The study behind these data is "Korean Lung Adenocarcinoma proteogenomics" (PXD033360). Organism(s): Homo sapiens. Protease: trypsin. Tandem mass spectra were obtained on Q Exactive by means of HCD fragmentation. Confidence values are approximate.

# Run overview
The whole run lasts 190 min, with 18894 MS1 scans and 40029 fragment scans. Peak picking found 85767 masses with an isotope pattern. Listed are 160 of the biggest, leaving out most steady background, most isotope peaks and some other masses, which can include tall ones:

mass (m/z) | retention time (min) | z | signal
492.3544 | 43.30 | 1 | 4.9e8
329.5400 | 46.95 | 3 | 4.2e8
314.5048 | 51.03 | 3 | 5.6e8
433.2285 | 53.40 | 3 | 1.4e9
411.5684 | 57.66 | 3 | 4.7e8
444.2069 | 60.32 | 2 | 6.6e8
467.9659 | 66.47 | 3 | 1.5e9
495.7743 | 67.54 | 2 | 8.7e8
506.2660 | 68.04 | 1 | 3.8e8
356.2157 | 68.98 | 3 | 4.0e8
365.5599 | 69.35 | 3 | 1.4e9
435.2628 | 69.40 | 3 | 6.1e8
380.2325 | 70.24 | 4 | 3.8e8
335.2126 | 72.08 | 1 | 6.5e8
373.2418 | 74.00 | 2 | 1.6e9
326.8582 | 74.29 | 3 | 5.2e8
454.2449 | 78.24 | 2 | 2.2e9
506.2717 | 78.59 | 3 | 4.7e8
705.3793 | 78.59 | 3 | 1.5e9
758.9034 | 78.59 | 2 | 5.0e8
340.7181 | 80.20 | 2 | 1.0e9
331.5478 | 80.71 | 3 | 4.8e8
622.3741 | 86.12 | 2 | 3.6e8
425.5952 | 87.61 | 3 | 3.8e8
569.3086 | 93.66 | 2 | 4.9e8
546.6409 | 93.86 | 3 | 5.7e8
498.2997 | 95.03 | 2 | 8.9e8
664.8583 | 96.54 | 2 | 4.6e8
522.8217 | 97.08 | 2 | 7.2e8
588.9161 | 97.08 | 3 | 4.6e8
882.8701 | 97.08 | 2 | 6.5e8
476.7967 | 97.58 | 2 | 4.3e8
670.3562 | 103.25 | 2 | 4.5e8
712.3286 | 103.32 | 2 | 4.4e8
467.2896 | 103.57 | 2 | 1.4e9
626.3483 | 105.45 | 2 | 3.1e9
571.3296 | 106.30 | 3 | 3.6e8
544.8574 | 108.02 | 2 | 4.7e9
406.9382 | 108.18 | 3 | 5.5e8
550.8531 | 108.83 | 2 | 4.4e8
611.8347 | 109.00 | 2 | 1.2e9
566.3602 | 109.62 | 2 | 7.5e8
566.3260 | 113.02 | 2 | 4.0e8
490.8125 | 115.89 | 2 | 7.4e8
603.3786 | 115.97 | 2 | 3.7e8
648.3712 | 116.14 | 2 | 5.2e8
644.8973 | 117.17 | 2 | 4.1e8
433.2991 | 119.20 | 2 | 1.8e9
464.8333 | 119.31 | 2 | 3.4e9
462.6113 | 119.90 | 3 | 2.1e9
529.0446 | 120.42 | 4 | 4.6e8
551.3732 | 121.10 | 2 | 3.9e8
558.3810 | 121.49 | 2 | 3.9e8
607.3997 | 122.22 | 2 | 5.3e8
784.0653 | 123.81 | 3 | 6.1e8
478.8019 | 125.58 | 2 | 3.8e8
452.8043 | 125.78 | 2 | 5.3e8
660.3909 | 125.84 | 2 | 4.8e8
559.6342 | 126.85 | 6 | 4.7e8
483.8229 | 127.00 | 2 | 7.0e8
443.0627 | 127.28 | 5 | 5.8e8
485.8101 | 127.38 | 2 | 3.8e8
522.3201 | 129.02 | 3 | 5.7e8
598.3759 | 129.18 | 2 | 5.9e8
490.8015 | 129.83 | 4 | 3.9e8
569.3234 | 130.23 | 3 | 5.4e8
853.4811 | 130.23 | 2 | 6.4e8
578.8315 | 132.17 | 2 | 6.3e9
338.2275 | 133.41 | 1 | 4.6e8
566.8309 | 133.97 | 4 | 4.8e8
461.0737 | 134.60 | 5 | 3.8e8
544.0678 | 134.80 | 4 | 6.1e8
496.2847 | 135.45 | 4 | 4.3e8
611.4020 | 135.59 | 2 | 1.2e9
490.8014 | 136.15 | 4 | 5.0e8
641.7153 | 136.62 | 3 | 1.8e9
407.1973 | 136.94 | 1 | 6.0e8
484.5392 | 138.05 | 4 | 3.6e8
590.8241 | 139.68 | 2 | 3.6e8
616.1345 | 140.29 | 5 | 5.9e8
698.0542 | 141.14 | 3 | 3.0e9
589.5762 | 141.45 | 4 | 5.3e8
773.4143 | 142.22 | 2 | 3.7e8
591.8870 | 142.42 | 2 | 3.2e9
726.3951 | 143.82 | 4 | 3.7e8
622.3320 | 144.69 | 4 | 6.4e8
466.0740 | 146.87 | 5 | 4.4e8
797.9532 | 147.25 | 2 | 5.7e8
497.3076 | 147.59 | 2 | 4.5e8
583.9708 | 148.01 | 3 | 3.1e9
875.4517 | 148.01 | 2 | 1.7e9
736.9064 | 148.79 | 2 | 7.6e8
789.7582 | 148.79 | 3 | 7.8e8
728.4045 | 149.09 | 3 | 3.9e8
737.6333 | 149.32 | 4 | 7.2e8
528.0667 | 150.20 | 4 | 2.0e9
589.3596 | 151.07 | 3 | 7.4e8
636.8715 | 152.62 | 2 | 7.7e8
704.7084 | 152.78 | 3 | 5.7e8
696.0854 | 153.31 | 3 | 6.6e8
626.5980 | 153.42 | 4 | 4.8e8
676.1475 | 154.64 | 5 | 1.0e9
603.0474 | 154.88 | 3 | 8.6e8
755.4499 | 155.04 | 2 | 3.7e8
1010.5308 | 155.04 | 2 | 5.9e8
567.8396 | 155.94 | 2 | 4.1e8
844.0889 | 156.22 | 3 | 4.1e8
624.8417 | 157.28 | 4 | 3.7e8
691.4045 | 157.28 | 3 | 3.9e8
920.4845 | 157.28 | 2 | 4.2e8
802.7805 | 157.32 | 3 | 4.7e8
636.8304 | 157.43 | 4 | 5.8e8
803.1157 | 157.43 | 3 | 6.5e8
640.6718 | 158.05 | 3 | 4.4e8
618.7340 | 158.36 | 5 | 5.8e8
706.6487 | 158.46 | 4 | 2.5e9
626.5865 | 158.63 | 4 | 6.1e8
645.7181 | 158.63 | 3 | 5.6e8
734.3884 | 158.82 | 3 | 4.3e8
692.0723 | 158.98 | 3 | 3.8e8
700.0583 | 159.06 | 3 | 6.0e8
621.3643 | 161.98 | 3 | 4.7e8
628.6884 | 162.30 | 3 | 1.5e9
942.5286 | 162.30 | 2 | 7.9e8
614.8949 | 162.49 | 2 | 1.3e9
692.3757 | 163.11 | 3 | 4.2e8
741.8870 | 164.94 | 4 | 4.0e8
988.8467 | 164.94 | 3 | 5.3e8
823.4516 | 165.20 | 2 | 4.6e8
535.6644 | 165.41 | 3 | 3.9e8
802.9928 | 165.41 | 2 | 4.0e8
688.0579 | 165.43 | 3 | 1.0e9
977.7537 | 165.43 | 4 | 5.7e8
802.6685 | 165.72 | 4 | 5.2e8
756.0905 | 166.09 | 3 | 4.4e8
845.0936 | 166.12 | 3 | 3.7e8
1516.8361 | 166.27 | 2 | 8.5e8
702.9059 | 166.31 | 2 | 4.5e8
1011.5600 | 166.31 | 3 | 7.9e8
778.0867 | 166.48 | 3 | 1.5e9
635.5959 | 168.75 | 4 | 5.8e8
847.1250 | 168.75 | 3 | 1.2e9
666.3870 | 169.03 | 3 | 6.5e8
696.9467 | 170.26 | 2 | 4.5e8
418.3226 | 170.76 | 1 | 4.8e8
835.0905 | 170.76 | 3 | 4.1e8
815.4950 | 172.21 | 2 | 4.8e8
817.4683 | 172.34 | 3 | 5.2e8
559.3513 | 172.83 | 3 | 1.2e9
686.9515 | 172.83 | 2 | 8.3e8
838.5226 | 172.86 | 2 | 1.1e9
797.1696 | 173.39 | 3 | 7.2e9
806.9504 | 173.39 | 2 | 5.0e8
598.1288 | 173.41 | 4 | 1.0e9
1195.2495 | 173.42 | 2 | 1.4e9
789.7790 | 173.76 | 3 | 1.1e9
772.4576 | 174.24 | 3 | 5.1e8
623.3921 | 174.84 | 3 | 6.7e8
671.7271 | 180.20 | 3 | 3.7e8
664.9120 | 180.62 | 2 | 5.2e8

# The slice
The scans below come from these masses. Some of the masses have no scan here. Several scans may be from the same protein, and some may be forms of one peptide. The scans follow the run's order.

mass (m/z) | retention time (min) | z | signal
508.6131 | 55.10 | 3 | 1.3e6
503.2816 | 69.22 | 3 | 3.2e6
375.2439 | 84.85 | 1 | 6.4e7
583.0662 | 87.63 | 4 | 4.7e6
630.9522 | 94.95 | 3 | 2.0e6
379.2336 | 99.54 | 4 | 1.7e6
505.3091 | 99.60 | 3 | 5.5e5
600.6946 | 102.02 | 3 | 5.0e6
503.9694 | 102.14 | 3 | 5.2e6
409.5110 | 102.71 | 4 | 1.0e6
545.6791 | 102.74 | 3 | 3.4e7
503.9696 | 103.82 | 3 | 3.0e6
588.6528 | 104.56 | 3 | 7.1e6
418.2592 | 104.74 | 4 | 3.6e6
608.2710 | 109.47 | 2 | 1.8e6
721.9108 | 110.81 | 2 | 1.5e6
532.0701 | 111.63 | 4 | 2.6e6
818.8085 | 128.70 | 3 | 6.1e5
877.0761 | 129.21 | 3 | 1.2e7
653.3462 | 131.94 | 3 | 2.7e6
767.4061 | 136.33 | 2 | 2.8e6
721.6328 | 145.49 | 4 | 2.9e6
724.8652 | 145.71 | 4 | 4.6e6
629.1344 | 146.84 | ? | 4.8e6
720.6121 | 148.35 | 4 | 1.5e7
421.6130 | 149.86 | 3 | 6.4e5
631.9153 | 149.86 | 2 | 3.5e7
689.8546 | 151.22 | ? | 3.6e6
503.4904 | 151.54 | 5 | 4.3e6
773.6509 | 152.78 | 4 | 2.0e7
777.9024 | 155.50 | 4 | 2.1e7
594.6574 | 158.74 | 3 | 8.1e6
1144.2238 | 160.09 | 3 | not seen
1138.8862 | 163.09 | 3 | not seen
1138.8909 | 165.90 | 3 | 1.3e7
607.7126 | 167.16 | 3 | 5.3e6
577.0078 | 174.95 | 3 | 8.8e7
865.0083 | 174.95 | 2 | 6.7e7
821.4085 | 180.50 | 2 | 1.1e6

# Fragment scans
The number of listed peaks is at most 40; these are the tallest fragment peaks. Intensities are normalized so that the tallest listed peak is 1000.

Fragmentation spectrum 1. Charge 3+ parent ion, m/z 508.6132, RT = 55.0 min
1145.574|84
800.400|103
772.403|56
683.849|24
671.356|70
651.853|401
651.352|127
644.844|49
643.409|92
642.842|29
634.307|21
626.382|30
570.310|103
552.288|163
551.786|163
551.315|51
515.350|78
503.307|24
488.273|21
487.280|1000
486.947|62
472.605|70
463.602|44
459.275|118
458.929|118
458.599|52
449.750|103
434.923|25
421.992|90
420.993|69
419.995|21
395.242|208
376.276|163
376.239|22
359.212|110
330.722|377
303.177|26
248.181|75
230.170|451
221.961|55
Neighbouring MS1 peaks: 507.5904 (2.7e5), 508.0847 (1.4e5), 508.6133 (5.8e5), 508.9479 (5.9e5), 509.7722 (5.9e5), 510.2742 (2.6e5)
Top hit: (+229.16)-EQM(+15.99)TEQRK(+229.16), 99%
Fragment assignments:
whole tag: 230.170
y3^2+: 330.722
b1: 359.212
y1: 376.276
y4^2+: 395.242
a2: 459.275
prec-64^3+: 487.280
y2-17: 515.350
b3-64: 570.310
b3: 634.307
y3-17: 643.409
b4-64: 671.356
b5-64: 800.400

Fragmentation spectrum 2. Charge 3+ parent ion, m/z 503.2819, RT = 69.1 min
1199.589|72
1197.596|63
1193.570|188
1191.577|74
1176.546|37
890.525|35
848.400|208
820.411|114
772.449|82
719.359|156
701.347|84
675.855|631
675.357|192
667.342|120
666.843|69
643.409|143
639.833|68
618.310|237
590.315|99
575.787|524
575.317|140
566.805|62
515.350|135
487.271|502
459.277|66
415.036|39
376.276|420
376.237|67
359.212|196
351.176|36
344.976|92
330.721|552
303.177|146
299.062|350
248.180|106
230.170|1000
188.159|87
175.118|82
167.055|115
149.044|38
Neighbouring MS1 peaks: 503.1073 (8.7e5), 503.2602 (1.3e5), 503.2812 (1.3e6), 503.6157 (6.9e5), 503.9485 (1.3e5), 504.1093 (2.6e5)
Relative to scan 1, the neutral mass is about 15.99 Da lighter. Recurring here: scan 1's b1, y1 and y3^2+. Shifted by that mass: that scan's b3 to 618.310.
Top hit: (+229.16)-EQMTEQRK(+229.16), 99%
Fragment assignments:
whole tag: 230.170
y3^2+: 330.721
b1: 359.212
y1: 376.276
a2: 459.277
b2: 487.271
y2-17: 515.350
y7-17^2+: 566.805
y7^2+: 575.317
a3: 590.315
b3: 618.310
y3-17: 643.409
b4-18: 701.347
b4: 719.359
y4-17: 772.449
a5: 820.411
b5: 848.400
y5: 890.525

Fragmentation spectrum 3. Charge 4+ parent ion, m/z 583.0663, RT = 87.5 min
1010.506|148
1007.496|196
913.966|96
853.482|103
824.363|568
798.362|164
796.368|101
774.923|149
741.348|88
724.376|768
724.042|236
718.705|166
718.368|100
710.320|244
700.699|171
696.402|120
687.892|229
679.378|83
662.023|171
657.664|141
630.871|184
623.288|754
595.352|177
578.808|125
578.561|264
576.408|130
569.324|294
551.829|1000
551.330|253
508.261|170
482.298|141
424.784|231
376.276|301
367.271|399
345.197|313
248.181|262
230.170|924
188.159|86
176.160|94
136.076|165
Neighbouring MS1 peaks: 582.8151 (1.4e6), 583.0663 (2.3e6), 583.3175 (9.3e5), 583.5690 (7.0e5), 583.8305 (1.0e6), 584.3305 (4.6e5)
Top hit: (+229.16)-DYDSNLNASRDDK(+229.16)K(+229.16) as its M+1 isotope, 99%
Fragment assignments:
imm(Y): 136.076
whole tag: 230.170
b1: 345.197
y2^2+: 367.271
y1: 376.276
y3^2+: 424.784
y4^2+: 482.298
b2: 508.261
y5-17^2+: 551.829
y11^3+: 569.324
prec-17^4+: 578.561
prec-17^4+ M+1: 578.808
y6-17^2+: 595.352
b3: 623.288
y7-17^2+: 630.871
y13^3+: 662.023
y8-17^2+: 687.892
y8^2+: 696.402
b4: 710.320
a5: 796.368
b12^2+: 798.362
b5: 824.363
y11^2+: 853.482

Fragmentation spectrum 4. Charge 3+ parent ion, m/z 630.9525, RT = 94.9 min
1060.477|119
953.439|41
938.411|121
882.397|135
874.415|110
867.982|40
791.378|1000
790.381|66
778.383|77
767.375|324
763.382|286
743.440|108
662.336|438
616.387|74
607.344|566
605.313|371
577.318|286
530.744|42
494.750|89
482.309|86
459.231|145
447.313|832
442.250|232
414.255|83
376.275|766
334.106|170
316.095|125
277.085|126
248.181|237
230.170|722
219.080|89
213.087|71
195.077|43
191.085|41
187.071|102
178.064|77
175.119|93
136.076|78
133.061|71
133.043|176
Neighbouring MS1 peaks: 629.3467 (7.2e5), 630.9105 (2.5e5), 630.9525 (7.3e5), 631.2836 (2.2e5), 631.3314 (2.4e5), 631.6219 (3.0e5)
Top hit: (+229.16)-E(-18.01)TYGEM(+15.99)ADC(+57.02)C(+57.02)AK(+229.16), 50% / (+229.16)-ET(-18.01)YGEM(+15.99)ADC(+57.02)C(+57.02)AK(+229.16), 40%
The fragments leave the site open.
Fragment assignments (top candidate):
imm(C(cam)): 133.043
imm(Y): 136.076
int. GE: 187.071
int. M(+15.99)A-28: 191.085
int. M(+15.99)A: 219.080
whole tag: 230.170
int. EM(+15.99): 277.085
int. GEM(+15.99)-18: 316.095
int. GEM(+15.99): 334.106
y1: 376.275
a2: 414.255
b2: 442.250
y2: 447.313
a3: 577.318
b3: 605.313
y3: 607.344
b4: 662.336
a5: 763.382
y4: 767.375
b5: 791.378
b6-64: 874.415
y5: 882.397
b6: 938.411
y6: 953.439
b8-64: 1060.477

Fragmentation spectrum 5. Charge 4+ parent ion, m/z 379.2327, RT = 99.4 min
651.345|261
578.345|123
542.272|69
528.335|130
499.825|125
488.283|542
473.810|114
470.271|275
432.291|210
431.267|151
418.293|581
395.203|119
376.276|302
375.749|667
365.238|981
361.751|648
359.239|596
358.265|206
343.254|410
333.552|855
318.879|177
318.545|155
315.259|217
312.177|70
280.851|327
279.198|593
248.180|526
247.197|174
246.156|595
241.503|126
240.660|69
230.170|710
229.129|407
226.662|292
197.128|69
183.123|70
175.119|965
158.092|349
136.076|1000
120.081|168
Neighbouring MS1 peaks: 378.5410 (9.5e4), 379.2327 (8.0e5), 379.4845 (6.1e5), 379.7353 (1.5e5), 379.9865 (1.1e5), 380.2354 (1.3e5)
Top hit: (+229.16)-K(+229.16)YLYEIAR, 99%
Fragment assignments:
imm(Y): 136.076
y1-17: 158.092
y1: 175.119
y2-17: 229.129
whole tag: 230.170
y2: 246.156
y3: 359.239
b2^2+: 375.749
b3^2+: 432.291
y4-18: 470.271
y4: 488.283
b5^2+: 578.345
y5: 651.345

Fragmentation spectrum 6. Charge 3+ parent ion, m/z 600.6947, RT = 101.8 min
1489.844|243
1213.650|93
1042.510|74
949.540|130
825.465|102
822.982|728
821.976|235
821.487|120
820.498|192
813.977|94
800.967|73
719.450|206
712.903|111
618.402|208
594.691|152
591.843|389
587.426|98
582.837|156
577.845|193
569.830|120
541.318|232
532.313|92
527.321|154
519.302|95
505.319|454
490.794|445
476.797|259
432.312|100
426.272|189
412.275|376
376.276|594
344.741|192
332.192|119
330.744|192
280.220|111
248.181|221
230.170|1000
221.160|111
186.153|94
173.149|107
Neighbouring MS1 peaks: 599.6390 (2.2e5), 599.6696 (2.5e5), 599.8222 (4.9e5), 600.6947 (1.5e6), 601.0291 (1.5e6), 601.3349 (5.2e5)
Top hit: (+229.16)-K(+229.16)TYETTLEK(+229.16), 99%
Fragment assignments:
whole tag: 230.170
b2^2+: 344.741
y1: 376.276
b3^2+: 426.272
b4^2+: 490.794
y2: 505.319
b5-18^2+: 532.313
b5^2+: 541.318
b6-18^2+: 582.837
b1: 587.426
b6^2+: 591.843
prec-18^3+: 594.691
y3: 618.402
b8^2+: 712.903
y4: 719.450
y5: 820.498
y6: 949.540
y8: 1213.650

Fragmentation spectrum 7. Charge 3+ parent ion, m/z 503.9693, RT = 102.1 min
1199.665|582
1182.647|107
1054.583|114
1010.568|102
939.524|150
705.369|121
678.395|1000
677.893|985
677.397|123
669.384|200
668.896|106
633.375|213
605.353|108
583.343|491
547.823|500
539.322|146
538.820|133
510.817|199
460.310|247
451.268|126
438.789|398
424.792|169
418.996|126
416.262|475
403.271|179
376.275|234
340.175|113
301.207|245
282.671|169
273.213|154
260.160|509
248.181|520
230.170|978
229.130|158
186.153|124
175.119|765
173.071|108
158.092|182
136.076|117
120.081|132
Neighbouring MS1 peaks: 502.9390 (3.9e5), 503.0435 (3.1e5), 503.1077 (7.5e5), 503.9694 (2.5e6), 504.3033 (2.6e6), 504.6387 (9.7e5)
Top hit: (+229.16)-AFK(+229.16)AW(+31.99)AVAR, 90%
Fragment assignments:
imm(F): 120.081
y1-17: 158.092
y1: 175.119
y2-17: 229.130
whole tag: 230.170
a1: 273.213
b1: 301.207
b3^2+: 403.271
y4: 416.262
b4^2+: 438.789
b5-18^2+: 538.820
b5-18^2+ M+1: 539.322
b5^2+: 547.823
b6^2+: 583.343
y8^2+: 605.353
y6: 705.369

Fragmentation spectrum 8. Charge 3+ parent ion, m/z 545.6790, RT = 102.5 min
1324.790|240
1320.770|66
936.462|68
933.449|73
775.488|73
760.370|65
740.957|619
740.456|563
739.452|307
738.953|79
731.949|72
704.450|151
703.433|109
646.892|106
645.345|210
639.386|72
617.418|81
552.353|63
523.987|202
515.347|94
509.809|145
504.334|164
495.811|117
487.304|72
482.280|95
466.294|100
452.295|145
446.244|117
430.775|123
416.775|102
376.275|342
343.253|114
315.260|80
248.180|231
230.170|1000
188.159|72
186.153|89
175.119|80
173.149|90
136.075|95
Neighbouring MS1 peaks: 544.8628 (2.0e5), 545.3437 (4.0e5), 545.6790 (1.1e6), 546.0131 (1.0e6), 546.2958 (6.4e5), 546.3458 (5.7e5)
Top hit: (+229.16)-LK(+229.16)C(+57.02)ASLQK(+229.16), 99%
Fragment assignments:
whole tag: 230.170
a1: 315.260
b1: 343.253
y1: 376.275
b3^2+: 430.775
b4^2+: 466.294
y2-17: 487.304
y2: 504.334
b5^2+: 509.809
y3: 617.418
y7^2+: 646.892
y4: 704.450
y5: 775.488

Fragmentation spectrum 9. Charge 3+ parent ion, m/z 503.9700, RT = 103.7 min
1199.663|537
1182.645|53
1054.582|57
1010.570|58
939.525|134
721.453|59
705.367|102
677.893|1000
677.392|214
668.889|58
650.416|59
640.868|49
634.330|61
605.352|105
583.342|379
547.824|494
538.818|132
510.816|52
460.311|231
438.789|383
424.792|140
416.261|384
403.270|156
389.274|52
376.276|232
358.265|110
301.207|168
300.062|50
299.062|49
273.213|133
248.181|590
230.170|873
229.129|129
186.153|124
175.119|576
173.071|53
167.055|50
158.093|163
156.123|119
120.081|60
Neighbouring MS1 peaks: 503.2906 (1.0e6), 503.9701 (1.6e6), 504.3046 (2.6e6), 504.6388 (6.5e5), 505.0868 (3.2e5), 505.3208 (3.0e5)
Same precursor as scan 7, but 2 min later. Recurring here: that scan's b3^2+, b4^2+, b5^2+, b6^2+, y1, y4, y6 and y8^2+.
Top hit: (+229.16)-AFK(+229.16)AW(+31.99)AVAR, 90%
Fragment assignments:
imm(F): 120.081
y1-17: 158.093
y1: 175.119
y2-17: 229.129
whole tag: 230.170
a1: 273.213
b1: 301.207
b3^2+: 403.270
y4: 416.261
b4^2+: 438.789
b5-18^2+: 538.818
b5^2+: 547.824
b6^2+: 583.342
y8^2+: 605.352
y5: 634.330
y6: 705.367

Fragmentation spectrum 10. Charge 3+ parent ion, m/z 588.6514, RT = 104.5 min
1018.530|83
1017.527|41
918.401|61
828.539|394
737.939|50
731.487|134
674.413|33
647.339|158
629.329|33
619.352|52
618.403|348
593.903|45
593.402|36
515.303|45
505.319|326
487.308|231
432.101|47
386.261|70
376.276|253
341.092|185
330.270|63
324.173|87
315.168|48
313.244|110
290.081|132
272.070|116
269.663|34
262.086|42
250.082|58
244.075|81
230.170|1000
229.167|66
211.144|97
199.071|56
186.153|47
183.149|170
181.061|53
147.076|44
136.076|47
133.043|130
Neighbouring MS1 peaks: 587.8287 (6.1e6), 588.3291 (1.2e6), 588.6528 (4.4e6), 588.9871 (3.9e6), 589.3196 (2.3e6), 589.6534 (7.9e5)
Top hit: EC(+57.02)C(+57.02)EK(+229.16)PLLEK(+229.16), 99%
Fragment assignments:
imm(C(cam)): 133.043
int. PL-28: 183.149
int. PL: 211.144
whole tag: 230.170
a2: 262.086
b2-18: 272.070
b2: 290.081
y1: 376.276
b3-18: 432.101
y2-18: 487.308
y2: 505.319
y6^2+: 593.402
y6^2+ M+1: 593.903
y3: 618.403
int. C(+57.02)EK(+229.16)-18: 629.329
int. C(+57.02)EK(+229.16): 647.339
y4: 731.487
y8^2+: 737.939
y5: 828.539
b5-18: 918.401

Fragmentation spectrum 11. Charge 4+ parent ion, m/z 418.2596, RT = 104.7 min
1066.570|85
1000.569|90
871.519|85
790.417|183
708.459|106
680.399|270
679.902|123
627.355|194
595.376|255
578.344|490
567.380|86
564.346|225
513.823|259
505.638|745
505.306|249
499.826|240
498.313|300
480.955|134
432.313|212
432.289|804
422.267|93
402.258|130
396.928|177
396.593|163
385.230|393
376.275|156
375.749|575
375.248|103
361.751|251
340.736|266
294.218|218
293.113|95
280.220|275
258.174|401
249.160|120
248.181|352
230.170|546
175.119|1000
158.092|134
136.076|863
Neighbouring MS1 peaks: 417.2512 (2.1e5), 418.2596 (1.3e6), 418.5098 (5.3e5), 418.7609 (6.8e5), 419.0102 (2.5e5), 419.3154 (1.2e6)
Relative to scan 5, the neutral mass is about 156.11 Da heavier. Recurring here: that scan's b2^2+, b3^2+, b5^2+ and y1. Moved by the same mass: scan 5's y2 to 402.258 (y3 here).
Top hit: (+229.16)-K(+229.16)YLYEIARR, 99%
Fragment assignments:
imm(Y): 136.076
y1-17: 158.092
y1: 175.119
whole tag: 230.170
y4^2+: 258.174
int. YE: 293.113
b1^2+: 294.218
b2^2+: 375.749
y3-17: 385.230
y3: 402.258
b3^2+: 432.289
y4-17: 498.313
b4-17^2+: 505.306
b4^2+: 513.823
b5^2+: 578.344
y5-17: 627.355
y6-17: 790.417
y8-17: 1066.570

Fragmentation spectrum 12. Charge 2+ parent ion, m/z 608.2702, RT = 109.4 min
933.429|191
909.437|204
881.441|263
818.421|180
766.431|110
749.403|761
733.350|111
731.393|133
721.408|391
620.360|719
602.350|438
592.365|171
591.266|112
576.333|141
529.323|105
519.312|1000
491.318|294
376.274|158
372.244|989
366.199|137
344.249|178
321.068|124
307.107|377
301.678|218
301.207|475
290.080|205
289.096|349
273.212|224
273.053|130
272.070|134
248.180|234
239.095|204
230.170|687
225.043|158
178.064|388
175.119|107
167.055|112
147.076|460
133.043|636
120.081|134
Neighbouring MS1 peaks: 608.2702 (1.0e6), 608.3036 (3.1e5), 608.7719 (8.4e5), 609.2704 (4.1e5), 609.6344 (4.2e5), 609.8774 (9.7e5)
Top hit: (+229.16)-AAFTEC(+57.02)C(+57.02)Q, 99%
Fragment assignments:
imm(F): 120.081
imm(C(cam)): 133.043
y1: 147.076
whole tag: 230.170
a1: 273.212
y2-18: 289.096
y2-17: 290.080
b1: 301.207
y2: 307.107
int. C(+57.02)C(+57.02): 321.068
a2: 344.249
b2: 372.244
a3: 491.318
b3: 519.312
a4: 592.365
b4-18: 602.350
b4: 620.360
a5: 721.408
b5-18: 731.393
b5: 749.403
a6: 881.441
b6: 909.437

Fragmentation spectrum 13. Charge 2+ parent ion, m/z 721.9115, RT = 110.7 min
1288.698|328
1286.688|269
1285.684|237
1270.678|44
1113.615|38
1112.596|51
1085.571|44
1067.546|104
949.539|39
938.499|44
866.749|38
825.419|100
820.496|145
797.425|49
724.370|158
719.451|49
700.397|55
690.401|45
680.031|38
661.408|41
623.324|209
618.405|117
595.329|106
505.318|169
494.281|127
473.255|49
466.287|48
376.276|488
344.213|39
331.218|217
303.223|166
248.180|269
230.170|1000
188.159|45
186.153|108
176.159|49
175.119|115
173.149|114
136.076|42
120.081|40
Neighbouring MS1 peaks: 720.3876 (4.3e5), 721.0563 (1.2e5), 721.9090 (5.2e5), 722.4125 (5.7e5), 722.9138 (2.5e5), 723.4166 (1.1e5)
Against scan 6, this peptide measures about 357.25 Da lighter. Recurring here: scan 6's y1, y2, y3, y4, y5 and y6.
Top hit: (+229.16)-TYETTLEK(+229.16), 99%
Fragment assignments:
imm(Y): 136.076
whole tag: 230.170
a1: 303.223
b1: 331.218
y1: 376.276
a2: 466.287
b2: 494.281
y2: 505.318
a3: 595.329
y3: 618.405
b3: 623.324
y4: 719.451
b4: 724.370
a5: 797.425
y5: 820.496
b5: 825.419
b6: 938.499
y6: 949.539
b7: 1067.546
y7: 1112.596

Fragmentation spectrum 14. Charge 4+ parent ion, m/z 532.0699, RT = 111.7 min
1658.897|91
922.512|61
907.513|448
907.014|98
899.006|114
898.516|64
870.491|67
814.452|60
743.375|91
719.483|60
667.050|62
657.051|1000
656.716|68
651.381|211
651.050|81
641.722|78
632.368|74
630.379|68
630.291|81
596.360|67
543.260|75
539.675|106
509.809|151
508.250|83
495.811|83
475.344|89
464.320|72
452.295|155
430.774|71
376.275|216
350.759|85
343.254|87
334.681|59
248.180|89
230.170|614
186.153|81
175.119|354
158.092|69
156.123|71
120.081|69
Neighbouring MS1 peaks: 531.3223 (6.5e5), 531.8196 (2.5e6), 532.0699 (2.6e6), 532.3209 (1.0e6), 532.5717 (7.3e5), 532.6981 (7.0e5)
Top hit: (+229.16)-LK(+229.16)C(+57.02)ASLQK(+229.16)FGER as its M+1 isotope, 99%
Fragment assignments:
imm(F): 120.081
y1-17: 158.092
y1: 175.119
whole tag: 230.170
b1: 343.254
b2^2+: 350.759
b3^2+: 430.774
y4: 508.250
b5^2+: 509.809
b8^3+: 539.675
b7^2+: 630.379

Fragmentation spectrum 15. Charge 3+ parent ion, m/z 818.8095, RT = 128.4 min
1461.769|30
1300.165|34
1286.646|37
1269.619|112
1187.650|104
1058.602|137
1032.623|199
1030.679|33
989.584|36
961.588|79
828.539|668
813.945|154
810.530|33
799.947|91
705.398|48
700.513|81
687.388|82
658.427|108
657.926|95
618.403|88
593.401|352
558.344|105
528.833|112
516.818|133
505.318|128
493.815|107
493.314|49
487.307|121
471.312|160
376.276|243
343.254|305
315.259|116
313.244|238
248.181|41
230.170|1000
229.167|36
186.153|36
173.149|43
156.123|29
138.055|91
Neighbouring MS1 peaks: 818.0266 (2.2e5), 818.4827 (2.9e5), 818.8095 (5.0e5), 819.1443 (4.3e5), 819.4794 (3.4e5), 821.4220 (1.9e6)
Against scan 10, this peptide measures about 690.47 Da heavier. The peaks in common include scan 10's y1, y2, y3, y5 and y6^2+.
Top hit: (+229.16)-LK(+229.16)EC(+57.02)C(+47.98)EK(+229.16)PLLEK(+229.16), 90%
Fragment assignments:
whole tag: 230.170
a1: 315.259
b1: 343.254
y1: 376.276
y2-18: 487.307
y2: 505.318
y6^2+: 593.401
y3: 618.403
y7^2+: 657.926
y7^2+ M+1: 658.427
b2: 700.513
y5-18: 810.530
b7^2+: 813.945
y5: 828.539
a4: 961.588
b4: 989.584
b6: 1269.619

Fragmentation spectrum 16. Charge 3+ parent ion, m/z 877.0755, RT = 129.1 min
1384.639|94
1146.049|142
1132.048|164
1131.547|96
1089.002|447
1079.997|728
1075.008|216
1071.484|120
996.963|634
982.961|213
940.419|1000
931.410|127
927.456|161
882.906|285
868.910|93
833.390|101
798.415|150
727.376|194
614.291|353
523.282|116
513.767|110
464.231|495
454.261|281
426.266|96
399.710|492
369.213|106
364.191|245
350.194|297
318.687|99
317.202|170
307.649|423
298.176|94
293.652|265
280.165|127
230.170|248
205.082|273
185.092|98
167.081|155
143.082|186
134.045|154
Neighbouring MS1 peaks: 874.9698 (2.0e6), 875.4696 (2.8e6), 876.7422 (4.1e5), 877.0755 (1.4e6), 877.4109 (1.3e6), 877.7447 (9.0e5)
Top hit: (+229.16)-SHC(+57.02)IAEVENDEM(+15.99)PADLPSLAAD, 80% / (+229.16)-SHC(+57.02)IAEVENDEMPADLP(+15.99)SLAAD, 5% / (+229.16)-SHC(+57.02)IAEVENDEMP(+15.99)ADLPSLAAD, 5%
The fragments leave the site open.
Fragment assignments (top candidate):
y1: 134.045
y2: 205.082
whole tag: 230.170
int. LPS-18: 280.165
int. LPS: 298.176
b3^2+: 307.649
b1: 317.202
b4^2+: 364.191
int. PSLA: 369.213
b5^2+: 399.710
a2: 426.266
b2: 454.261
b6^2+: 464.231
b7^2+: 513.767
b3: 614.291
b4: 727.376
b5: 798.415
b6: 927.456
b10: 1384.639

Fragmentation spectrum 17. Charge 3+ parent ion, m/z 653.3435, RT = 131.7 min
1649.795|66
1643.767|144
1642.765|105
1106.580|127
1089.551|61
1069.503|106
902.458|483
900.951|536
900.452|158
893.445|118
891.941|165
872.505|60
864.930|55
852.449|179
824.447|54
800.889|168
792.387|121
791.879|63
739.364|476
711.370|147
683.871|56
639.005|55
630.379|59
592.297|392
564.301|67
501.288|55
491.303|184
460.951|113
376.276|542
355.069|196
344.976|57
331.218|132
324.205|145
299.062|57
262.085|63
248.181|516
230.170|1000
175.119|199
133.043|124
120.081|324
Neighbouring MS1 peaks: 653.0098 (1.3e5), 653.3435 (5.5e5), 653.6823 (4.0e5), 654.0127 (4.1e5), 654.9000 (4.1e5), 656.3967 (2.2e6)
Top hit: (+229.16)-TTC(+57.02)FIC(+57.02)GLERDK(+229.16), 99%
Fragment assignments:
imm(F): 120.081
imm(C(cam)): 133.043
whole tag: 230.170
y3^2+: 324.205
b1: 331.218
y1: 376.276
y2: 491.303
a3: 564.301
b3: 592.297
y3-17: 630.379
y9^2+: 683.871
a4: 711.370
b4: 739.364
b11^2+: 791.879
b5: 852.449
y5-17: 872.505
b7: 1069.503
y7-17: 1089.551
y7: 1106.580

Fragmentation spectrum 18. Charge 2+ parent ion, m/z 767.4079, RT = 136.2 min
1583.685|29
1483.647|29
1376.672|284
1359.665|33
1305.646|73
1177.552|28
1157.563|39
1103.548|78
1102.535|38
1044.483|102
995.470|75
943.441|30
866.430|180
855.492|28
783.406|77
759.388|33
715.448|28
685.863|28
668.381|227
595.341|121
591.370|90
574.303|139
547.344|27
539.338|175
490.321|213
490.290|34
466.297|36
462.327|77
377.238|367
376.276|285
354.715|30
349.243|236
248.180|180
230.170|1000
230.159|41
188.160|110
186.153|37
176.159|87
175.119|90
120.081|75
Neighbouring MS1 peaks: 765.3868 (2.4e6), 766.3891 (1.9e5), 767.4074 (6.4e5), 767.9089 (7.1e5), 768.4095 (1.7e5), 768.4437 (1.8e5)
Top hit: (+229.16)-FLTC(+57.02)DEYK(+229.16), 99%
Fragment assignments:
imm(F): 120.081
whole tag: 230.170
a1: 349.243
y1: 376.276
b1: 377.238
a2: 462.327
b2: 490.321
y2: 539.338
b3: 591.370
y3: 668.381
y4: 783.406
b5: 866.430
y5: 943.441
b6: 995.470
y6: 1044.483
y7: 1157.563

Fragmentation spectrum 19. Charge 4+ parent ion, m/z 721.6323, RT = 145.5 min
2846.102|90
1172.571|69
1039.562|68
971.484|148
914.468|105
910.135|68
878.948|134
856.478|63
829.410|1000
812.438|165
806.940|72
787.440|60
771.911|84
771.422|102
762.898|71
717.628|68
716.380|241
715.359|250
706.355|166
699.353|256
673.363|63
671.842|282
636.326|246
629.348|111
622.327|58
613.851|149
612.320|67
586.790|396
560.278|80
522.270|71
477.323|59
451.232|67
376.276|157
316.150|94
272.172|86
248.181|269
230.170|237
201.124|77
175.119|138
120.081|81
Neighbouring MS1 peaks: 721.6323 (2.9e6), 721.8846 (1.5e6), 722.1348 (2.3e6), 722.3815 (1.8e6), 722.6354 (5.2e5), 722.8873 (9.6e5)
Top hit: (+229.16)-EQREEAAEVASLDVANIISGSGRPR, 99%
Fragment assignments:
y1: 175.119
int. SL: 201.124
whole tag: 230.170
y2: 272.172
int. SLD: 316.150
b5^2+: 451.232
b7^2+: 522.270
b8^2+: 586.790
y6-17: 612.320
y12^2+: 613.851
y6: 629.348
b9^2+: 636.326
b10^2+: 671.842
y7-17: 699.353
b11-18^2+: 706.355
b11^2+: 715.359
y7: 716.380
b12-18^2+: 762.898
y15^2+: 771.422
y16^2+: 806.940
y8-17: 812.438
b13^2+: 829.410
y17^2+: 856.478
b14^2+: 878.948
b15^2+: 914.468
b16^2+: 971.484
y10-17: 1039.562
b8: 1172.571

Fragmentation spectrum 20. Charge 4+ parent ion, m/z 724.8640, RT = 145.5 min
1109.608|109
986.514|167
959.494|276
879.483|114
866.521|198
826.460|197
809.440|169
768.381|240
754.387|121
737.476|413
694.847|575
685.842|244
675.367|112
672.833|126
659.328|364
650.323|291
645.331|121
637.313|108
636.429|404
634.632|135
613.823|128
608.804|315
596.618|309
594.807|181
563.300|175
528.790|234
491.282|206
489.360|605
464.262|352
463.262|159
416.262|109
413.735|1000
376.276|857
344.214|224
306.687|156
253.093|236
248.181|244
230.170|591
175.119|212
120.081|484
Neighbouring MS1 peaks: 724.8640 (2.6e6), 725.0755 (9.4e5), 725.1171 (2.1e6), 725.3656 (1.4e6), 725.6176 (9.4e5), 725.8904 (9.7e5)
Top hit: (+229.16)-RPEVDVMC(+57.02)TAFHDNEETFLK(+229.16), 99%
Fragment assignments:
imm(F): 120.081
whole tag: 230.170
int. HD: 253.093
b3^2+: 306.687
y1: 376.276
b5^2+: 413.735
y2: 489.360
b7^2+: 528.790
b13^3+: 596.618
b8^2+: 608.804
b14^3+: 634.632
y3: 636.429
b9-18^2+: 650.323
b9^2+: 659.328
y9-17^2+: 672.833
b10-18^2+: 685.842
b10^2+: 694.847
y4: 737.476
b11^2+: 768.381
b5-17: 809.440
b5: 826.460
y5: 866.521
y7: 1109.608

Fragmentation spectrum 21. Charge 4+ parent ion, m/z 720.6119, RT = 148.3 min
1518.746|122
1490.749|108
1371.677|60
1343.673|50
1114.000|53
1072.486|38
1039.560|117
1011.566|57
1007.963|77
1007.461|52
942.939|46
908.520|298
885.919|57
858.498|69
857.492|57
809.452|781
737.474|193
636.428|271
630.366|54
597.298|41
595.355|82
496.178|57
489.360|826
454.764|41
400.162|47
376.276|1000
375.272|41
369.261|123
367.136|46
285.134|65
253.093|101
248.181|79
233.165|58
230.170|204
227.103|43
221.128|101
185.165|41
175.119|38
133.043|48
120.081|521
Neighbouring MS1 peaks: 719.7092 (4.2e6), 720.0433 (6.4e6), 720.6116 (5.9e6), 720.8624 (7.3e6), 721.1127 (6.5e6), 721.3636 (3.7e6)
Compared with scan 20, this peptide measures about 17.01 Da lighter. The peaks in common include scan 20's y1, y2, y3 and y4. Shifted by that mass: scan 20's b5 to 809.452 (b7 here).
Top hit: LVRPEVDVMC(+57.02)TAFHDNEETFLK(+229.16), 99%
Fragment assignments:
imm(F): 120.081
imm(C(cam)): 133.043
a2: 185.165
int. PE: 227.103
whole tag: 230.170
int. HD: 253.093
int. FH: 285.134
int. HDN: 367.136
b3: 369.261
y1: 376.276
int. FHD: 400.162
b8^2+: 454.764
y2: 489.360
int. HDNE: 496.178
b5: 595.355
y3: 636.428
y4: 737.474
b7: 809.452
b15^2+: 885.919
b8: 908.520
b16^2+: 942.939
b17^2+: 1007.461
b17^2+ M+1: 1007.963
a9: 1011.566
b9: 1039.560
b19-17^2+: 1114.000
y9-18: 1343.673
b12: 1371.677
y10-18: 1490.749
b13: 1518.746

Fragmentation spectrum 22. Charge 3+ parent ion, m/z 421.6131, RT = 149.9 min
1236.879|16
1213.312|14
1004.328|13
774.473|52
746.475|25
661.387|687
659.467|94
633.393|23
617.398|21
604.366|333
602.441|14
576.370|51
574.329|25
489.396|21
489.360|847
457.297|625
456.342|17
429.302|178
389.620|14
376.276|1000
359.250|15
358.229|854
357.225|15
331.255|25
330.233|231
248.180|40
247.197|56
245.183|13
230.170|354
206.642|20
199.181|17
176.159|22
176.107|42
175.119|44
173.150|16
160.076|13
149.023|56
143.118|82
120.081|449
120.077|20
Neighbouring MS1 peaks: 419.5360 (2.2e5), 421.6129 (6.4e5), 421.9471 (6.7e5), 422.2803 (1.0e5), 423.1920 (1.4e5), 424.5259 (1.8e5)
Top hit: (+229.16)-QVFGILK(+229.16), 99%
Fragment assignments:
imm(F): 120.081
whole tag: 230.170
y2^2+: 245.183
y4^2+: 330.233
b1: 358.229
y1-17: 359.250
y1: 376.276
a2: 429.302
b2: 457.297
y2: 489.360
a3: 576.370
y3: 602.441
b3: 604.366
a4: 633.393
y4: 659.467
b4: 661.387
a5: 746.475
b5: 774.473

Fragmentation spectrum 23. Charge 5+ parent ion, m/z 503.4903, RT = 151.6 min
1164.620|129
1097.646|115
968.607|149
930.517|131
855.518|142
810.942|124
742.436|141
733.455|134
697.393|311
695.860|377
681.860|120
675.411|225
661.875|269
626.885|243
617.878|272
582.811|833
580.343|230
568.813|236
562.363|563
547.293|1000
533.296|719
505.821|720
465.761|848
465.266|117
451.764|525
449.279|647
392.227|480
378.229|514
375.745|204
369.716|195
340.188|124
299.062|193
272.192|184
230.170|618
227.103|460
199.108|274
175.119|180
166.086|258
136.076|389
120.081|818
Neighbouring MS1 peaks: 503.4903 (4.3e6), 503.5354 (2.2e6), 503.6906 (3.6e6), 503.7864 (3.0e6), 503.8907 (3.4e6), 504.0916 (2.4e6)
Top hit: (+229.16)-RHPYFYAPELLFFAK(+229.16)R, 99%
Fragment assignments:
imm(F): 120.081
imm(Y): 136.076
y1: 175.119
int. PE-28: 199.108
int. PE: 227.103
whole tag: 230.170
int. PEL: 340.188
y4^2+: 375.745
b4^2+: 392.227
y5^2+: 449.279
b5^2+: 465.761
y6^2+: 505.821
b6^2+: 547.293
y7^2+: 562.363
b7^2+: 582.811
y8-18^2+: 617.878
y8^2+: 626.885
y9^2+: 675.411
b9^2+: 695.860
y4-17: 733.455
b5: 930.517
b7: 1164.620

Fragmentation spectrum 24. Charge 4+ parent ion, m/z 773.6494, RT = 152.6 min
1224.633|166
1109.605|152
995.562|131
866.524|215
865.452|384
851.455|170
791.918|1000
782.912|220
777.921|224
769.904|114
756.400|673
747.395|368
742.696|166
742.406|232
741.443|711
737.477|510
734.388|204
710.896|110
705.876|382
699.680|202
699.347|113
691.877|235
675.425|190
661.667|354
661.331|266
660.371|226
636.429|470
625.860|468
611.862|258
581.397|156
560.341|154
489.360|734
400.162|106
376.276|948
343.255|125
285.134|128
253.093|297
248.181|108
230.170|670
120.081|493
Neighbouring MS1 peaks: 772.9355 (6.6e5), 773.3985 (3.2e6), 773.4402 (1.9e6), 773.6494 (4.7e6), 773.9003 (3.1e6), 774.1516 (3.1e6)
Top hit: none found

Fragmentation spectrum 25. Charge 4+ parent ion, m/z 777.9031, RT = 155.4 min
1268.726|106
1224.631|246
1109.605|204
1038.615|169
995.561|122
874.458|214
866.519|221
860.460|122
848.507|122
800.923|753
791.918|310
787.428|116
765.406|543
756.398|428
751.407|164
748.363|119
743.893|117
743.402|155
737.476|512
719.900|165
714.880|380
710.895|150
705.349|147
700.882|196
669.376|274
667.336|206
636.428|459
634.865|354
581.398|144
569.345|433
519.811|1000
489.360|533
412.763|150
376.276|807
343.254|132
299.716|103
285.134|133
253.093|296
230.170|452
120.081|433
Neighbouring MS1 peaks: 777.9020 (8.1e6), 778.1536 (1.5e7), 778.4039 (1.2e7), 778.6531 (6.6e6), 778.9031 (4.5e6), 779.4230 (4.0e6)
Compared with scan 21, the neutral mass is about 229.16 Da heavier. Recurring here: that scan's y1, y2, y3 and y4. Moved by the same mass, divided by the ion's charge: scan 21's b7 to 1038.615, b8^2+ to 569.345, b9 to 1268.726.
Top hit: (+229.16)-LVRPEVDVMC(+57.02)TAFHDNEETFLK(+229.16), 99%
Fragment assignments:
imm(F): 120.081
whole tag: 230.170
int. HD: 253.093
int. FH: 285.134
b3^2+: 299.716
b1: 343.254
y1: 376.276
b5^2+: 412.763
y2: 489.360
b7^2+: 519.811
b8^2+: 569.345
b3-17: 581.398
b9^2+: 634.865
y3: 636.428
b15^3+: 667.336
b16^3+: 705.349
b10^2+: 714.880
y4: 737.476
b17^3+: 748.363
b11-18^2+: 756.398
b11^2+: 765.406
b12-18^2+: 791.918
b12^2+: 800.923
y5-18: 848.507
y5: 866.519
b13^2+: 874.458
y6: 995.561
b7: 1038.615
y7: 1109.605
y8: 1224.631
b9: 1268.726

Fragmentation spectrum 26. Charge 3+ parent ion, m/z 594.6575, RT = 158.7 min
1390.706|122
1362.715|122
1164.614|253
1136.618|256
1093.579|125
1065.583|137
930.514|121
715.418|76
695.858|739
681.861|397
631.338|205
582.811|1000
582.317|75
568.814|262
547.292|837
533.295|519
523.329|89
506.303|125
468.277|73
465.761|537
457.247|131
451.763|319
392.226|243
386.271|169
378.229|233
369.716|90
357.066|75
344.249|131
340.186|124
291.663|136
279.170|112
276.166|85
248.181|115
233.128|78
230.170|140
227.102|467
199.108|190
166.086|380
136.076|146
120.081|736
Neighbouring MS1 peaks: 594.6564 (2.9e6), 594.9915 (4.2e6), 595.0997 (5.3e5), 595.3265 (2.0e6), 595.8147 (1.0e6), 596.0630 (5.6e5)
Relative to scan 23, this peptide measures about 731.46 Da lighter. Recurring here: that scan's b4^2+, b5, b5^2+, b6^2+, b7, b7^2+ and b9^2+.
Top hit: (+229.16)-RHPYFYAPELLF, 99%
Fragment assignments:
imm(F): 120.081
imm(Y): 136.076
y1: 166.086
int. PE-28: 199.108
int. PE: 227.102
whole tag: 230.170
y2: 279.170
int. PEL: 340.186
b1: 386.271
b4^2+: 392.226
b5-17^2+: 457.247
b5^2+: 465.761
b2-17: 506.303
b2: 523.329
b6^2+: 547.292
b7^2+: 582.811
b8^2+: 631.338
b9^2+: 695.858
b5: 930.514
a6: 1065.583
b6: 1093.579
a7: 1136.618
b7: 1164.614
a9: 1362.715
b9: 1390.706

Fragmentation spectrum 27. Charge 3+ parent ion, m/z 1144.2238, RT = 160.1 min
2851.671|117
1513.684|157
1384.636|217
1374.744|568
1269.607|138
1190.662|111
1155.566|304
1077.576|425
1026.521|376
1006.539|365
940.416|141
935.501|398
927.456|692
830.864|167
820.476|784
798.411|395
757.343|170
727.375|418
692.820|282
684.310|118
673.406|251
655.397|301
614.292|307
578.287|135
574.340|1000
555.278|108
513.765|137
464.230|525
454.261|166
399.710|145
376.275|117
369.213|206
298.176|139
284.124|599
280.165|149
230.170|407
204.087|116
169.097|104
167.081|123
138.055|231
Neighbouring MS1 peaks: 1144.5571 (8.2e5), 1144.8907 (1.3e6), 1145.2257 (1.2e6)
Top hit: (+229.16)-SHC(+57.02)IAEVENDEM(+15.99)PADLPSLAADFVES(-18.01)K(+229.16), 55% / (+229.16)-SHC(+57.02)IAEVENDEM(+15.99)PADLPSLAADFVE(-18.01)SK(+229.16), 35%
The fragments leave the site open.
Fragment assignments (top candidate):
int. PA: 169.097
whole tag: 230.170
int. LPS-18: 280.165
int. PAD: 284.124
int. LPS: 298.176
int. PSLA: 369.213
y1: 376.275
b5^2+: 399.710
b2: 454.261
b6^2+: 464.230
b7^2+: 513.765
int. PSLAAD: 555.278
y3: 574.340
b8^2+: 578.287
b3: 614.292
y4-18: 655.397
y4: 673.406
b10-17^2+: 684.310
b10^2+: 692.820
b4: 727.375
b11^2+: 757.343
b5: 798.411
y5: 820.476
b12^2+: 830.864
b6: 927.456
y6: 935.501
y7: 1006.539
b7: 1026.521
y8: 1077.576
b8: 1155.566
y9: 1190.662
b9: 1269.607
y11: 1374.744
b10: 1384.636
b11: 1513.684

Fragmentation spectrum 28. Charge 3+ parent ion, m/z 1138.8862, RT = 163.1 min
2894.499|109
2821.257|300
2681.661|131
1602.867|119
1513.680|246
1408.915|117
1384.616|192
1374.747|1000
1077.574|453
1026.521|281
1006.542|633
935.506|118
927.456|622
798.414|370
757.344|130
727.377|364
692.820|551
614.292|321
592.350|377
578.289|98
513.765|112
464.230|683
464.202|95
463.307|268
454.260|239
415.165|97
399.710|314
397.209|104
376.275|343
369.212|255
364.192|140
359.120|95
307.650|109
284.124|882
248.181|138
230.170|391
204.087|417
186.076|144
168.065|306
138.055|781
Top hit: (+229.16)-SHC(+57.02)IAEVENDEMPADLPSLAAD(-18.01)FVESK(+229.16), 85%
Fragment assignments:
whole tag: 230.170
int. PAD: 284.124
b3^2+: 307.650
int. END: 359.120
b4^2+: 364.192
int. PSLA: 369.212
y1: 376.275
int. PADL: 397.209
b5^2+: 399.710
int. MPAD: 415.165
b2: 454.260
y2: 463.307
b6^2+: 464.230
b7^2+: 513.765
b8^2+: 578.289
y3: 592.350
b3: 614.292
b10^2+: 692.820
b4: 727.377
b11^2+: 757.344
b5: 798.414
b6: 927.456
y6: 935.506
y7: 1006.542
b7: 1026.521
y8: 1077.574
y11: 1374.747
b11: 1513.680
y13: 1602.867

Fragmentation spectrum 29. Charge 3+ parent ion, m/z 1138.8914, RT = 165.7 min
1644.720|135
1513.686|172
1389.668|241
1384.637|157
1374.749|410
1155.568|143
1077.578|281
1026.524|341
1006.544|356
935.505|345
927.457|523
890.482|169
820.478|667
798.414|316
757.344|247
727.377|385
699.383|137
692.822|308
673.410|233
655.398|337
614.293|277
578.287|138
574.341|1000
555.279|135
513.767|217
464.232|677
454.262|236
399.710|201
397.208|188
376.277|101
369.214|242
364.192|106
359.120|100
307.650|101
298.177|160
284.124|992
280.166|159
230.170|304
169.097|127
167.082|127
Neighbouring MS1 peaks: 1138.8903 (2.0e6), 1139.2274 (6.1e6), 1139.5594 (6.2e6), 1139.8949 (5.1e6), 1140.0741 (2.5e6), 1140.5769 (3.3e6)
The same precursor as scan 28, but 3 min later. A modification may sit on another residue here, which would move the fragments between the two sites. The peaks in common include scan 28's b10^2+, b11, b11^2+, y1, y6, y7, y8 and y11.
Top hit: (+229.16)-SHC(+57.02)IAEVENDEMPADLPSLAADFVES(-18.01)K(+229.16), 55% / (+229.16)-SHC(+57.02)IAEVENDEMPADLPSLAADFVE(-18.01)SK(+229.16), 35%
The fragments leave the site open.
Fragment assignments (top candidate):
int. PA: 169.097
whole tag: 230.170
int. LPS-18: 280.166
int. PAD: 284.124
int. LPS: 298.177
b3^2+: 307.650
int. END: 359.120
b4^2+: 364.192
int. PSLA: 369.214
y1: 376.277
int. PADL: 397.208
b5^2+: 399.710
b2: 454.262
b6^2+: 464.232
b7^2+: 513.767
int. PSLAAD: 555.279
y3: 574.341
b8^2+: 578.287
b3: 614.293
y4-18: 655.398
y4: 673.410
b10^2+: 692.822
a4: 699.383
b4: 727.377
b11^2+: 757.344
b5: 798.414
y5: 820.478
b6: 927.457
y6: 935.505
y7: 1006.544
b7: 1026.524
y8: 1077.578
b8: 1155.568
y11: 1374.749
b10: 1384.637
b11: 1513.686
b12: 1644.720

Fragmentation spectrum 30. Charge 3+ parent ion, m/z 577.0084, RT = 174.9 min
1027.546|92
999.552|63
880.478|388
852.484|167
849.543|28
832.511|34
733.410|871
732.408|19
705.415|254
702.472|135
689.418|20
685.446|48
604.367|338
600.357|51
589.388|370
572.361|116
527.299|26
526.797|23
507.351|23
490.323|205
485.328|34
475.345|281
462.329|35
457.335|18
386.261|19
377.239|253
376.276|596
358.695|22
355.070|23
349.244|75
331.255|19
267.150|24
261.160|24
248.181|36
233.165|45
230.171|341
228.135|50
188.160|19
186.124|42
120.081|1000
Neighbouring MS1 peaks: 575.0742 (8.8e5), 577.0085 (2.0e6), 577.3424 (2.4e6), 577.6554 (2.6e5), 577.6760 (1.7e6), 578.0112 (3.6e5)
Top hit: (+229.16)-FLNEFFLNVK(+229.16), 99%
Fragment assignments:
imm(F): 120.081
int. LN: 228.135
whole tag: 230.171
int. FL-28: 233.165
int. FL: 261.160
a1: 349.244
y1: 376.276
b1: 377.239
y2-18: 457.335
a2: 462.329
y2: 475.345
b2: 490.323
y3-17: 572.361
y3: 589.388
b3: 604.367
y4-17: 685.446
y4: 702.472
a4: 705.415
b4: 733.410
y5-17: 832.511
y5: 849.543
a5: 852.484
b5: 880.478
a6: 999.552
b6: 1027.546

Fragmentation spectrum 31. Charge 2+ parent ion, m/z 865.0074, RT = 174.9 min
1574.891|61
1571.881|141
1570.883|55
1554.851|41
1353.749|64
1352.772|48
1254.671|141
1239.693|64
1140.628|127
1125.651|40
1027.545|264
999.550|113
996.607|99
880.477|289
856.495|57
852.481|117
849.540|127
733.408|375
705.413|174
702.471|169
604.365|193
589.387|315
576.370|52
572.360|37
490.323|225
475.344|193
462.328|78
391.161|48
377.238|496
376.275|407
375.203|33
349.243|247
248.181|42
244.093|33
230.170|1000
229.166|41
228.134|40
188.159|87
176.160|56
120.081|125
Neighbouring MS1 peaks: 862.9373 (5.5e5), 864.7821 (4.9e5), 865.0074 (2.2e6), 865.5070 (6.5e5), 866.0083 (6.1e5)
The same neutral mass as scan 30, at another charge and at about the same time. Recurring here: that scan's b4, b5, b6, y1, y2, y3, y4 and y5.
Top hit: (+229.16)-FLNEFFLNVK(+229.16), 99%
Fragment assignments:
imm(F): 120.081
int. LN: 228.134
whole tag: 230.170
int. NE: 244.093
a1: 349.243
int. FLN: 375.203
y1: 376.275
b1: 377.238
int. NEF: 391.161
a2: 462.328
y2: 475.344
b2: 490.323
y3-17: 572.360
a3: 576.370
y3: 589.387
b3: 604.365
y4: 702.471
a4: 705.413
b4: 733.408
y5: 849.540
a5: 852.481
prec-17^2+: 856.495
b5: 880.477
y6: 996.607
a6: 999.550
b6: 1027.545
y7: 1125.651
b7: 1140.628
y8: 1239.693
b8: 1254.671
y9: 1352.772
b9: 1353.749

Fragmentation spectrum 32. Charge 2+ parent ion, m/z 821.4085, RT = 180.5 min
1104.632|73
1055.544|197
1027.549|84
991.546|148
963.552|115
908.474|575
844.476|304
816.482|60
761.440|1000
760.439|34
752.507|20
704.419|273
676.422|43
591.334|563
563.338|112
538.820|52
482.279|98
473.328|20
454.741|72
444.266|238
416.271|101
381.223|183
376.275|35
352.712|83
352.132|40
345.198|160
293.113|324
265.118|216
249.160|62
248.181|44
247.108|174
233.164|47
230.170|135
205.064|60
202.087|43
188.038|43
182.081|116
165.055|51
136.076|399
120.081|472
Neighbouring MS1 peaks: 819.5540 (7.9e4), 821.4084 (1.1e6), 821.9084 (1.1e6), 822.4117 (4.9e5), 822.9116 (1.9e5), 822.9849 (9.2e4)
Top hit: (+229.16)-DVFLGM(+15.99)FLYEY, 99%
Fragment assignments:
imm(F): 120.081
imm(Y): 136.076
y1: 182.081
int. GM(+15.99): 205.064
whole tag: 230.170
y2-18: 293.113
b1: 345.198
int. GM(+15.99)F: 352.132
a2: 416.271
b2: 444.266
a3: 563.338
b3: 591.334
a4: 676.422
b4: 704.419
b5: 761.440
b6-64: 844.476
b6: 908.474
b7-64: 991.546
a7: 1027.549
b7: 1055.544
b8-64: 1104.632

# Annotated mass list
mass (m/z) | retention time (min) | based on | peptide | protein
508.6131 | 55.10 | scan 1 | (+229.16)-EQM(+15.99)TEQRK(+229.16) | ITPR3 (or a close relative)
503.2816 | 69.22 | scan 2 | (+229.16)-EQMTEQRK(+229.16) | ITPR3 (or a close relative)
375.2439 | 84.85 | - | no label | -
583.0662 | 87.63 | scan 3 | (+229.16)-DYDSNLNASRDDK(+229.16)K(+229.16) as its M+1 isotope | ITPR3
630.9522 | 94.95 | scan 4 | (+229.16)-E(-18.01)TYGEM(+15.99)ADC(+57.02)C(+57.02)AK(+229.16) (site uncertain) | ALB
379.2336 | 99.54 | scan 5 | (+229.16)-K(+229.16)YLYEIAR | ALB
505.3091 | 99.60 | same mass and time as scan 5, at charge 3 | (+229.16)-K(+229.16)YLYEIAR | ALB
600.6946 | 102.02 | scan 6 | (+229.16)-K(+229.16)TYETTLEK(+229.16) | ALB
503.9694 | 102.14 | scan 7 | (+229.16)-AFK(+229.16)AW(+31.99)AVAR | ALB
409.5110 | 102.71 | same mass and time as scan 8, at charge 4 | (+229.16)-LK(+229.16)C(+57.02)ASLQK(+229.16) | ALB
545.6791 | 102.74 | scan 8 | (+229.16)-LK(+229.16)C(+57.02)ASLQK(+229.16) | ALB
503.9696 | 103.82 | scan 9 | (+229.16)-AFK(+229.16)AW(+31.99)AVAR | ALB
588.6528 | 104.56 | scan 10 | EC(+57.02)C(+57.02)EK(+229.16)PLLEK(+229.16) | ALB
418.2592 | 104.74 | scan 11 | (+229.16)-K(+229.16)YLYEIARR | ALB
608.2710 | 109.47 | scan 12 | (+229.16)-AAFTEC(+57.02)C(+57.02)Q | ALB
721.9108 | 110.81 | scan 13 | (+229.16)-TYETTLEK(+229.16) | ALB
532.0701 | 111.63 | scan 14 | (+229.16)-LK(+229.16)C(+57.02)ASLQK(+229.16)FGER as its M+1 isotope | ALB
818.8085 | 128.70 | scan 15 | (+229.16)-LK(+229.16)EC(+57.02)C(+47.98)EK(+229.16)PLLEK(+229.16) | ALB
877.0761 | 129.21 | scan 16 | (+229.16)-SHC(+57.02)IAEVENDEM(+15.99)PADLPSLAAD (site uncertain) | ALB
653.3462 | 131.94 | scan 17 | (+229.16)-TTC(+57.02)FIC(+57.02)GLERDK(+229.16) | ITPR3 (or a close relative)
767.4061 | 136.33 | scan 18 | (+229.16)-FLTC(+57.02)DEYK(+229.16) | ITPR3
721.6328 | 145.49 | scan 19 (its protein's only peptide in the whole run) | (+229.16)-EQREEAAEVASLDVANIISGSGRPR | HIRIP3 (rests on one peptide)
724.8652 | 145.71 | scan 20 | (+229.16)-RPEVDVMC(+57.02)TAFHDNEETFLK(+229.16) | ALB
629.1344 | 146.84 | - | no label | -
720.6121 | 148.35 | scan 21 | LVRPEVDVMC(+57.02)TAFHDNEETFLK(+229.16) | ALB
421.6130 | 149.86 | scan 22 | (+229.16)-QVFGILK(+229.16) | ITPR3 (or a close relative)
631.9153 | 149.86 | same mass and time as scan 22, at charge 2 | (+229.16)-QVFGILK(+229.16) | ITPR3 (or a close relative)
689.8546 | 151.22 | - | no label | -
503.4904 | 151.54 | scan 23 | (+229.16)-RHPYFYAPELLFFAK(+229.16)R | ALB
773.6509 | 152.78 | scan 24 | no label | -
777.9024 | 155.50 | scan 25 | (+229.16)-LVRPEVDVMC(+57.02)TAFHDNEETFLK(+229.16) | ALB
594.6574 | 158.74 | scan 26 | (+229.16)-RHPYFYAPELLF | ALB
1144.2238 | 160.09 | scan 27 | (+229.16)-SHC(+57.02)IAEVENDEM(+15.99)PADLPSLAADFVES(-18.01)K(+229.16) (site uncertain) | ALB
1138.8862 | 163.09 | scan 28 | (+229.16)-SHC(+57.02)IAEVENDEMPADLPSLAAD(-18.01)FVESK(+229.16) | ALB
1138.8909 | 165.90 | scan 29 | (+229.16)-SHC(+57.02)IAEVENDEMPADLPSLAADFVES(-18.01)K(+229.16) (site uncertain) | ALB
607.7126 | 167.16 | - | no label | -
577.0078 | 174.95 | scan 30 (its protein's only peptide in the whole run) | (+229.16)-FLNEFFLNVK(+229.16) | CARS1 (rests on one peptide)
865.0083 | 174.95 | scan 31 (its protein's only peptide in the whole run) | (+229.16)-FLNEFFLNVK(+229.16) | CARS1 (rests on one peptide)
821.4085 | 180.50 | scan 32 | (+229.16)-DVFLGM(+15.99)FLYEY | ALB

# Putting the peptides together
- Scans 1, 2, 3, 17, 18 and 22: 5 peptides of Inositol 1,4,5-trisphosphate-gated calcium channel ITPR3 (ITPR3, Q14573). These scans cover residues 251-258, 517-523, 814-827, 2536-2547 and 2648-2655 of its 2671 residues. 3 of the peptides could also come from a close relative.
- Scans 4, 5, 6, 7, 8, 9, 10, 11, 12, 13, 14, 15, 16, 20, 21, 23, 25, 26, 27, 28, 29 and 32: 18 peptides of Albumin (ALB, P02768). These scans cover residues 106-117, 139-184, 187-194, 222-242, 299-337, 348-358 and 375-383 of its 609 residues.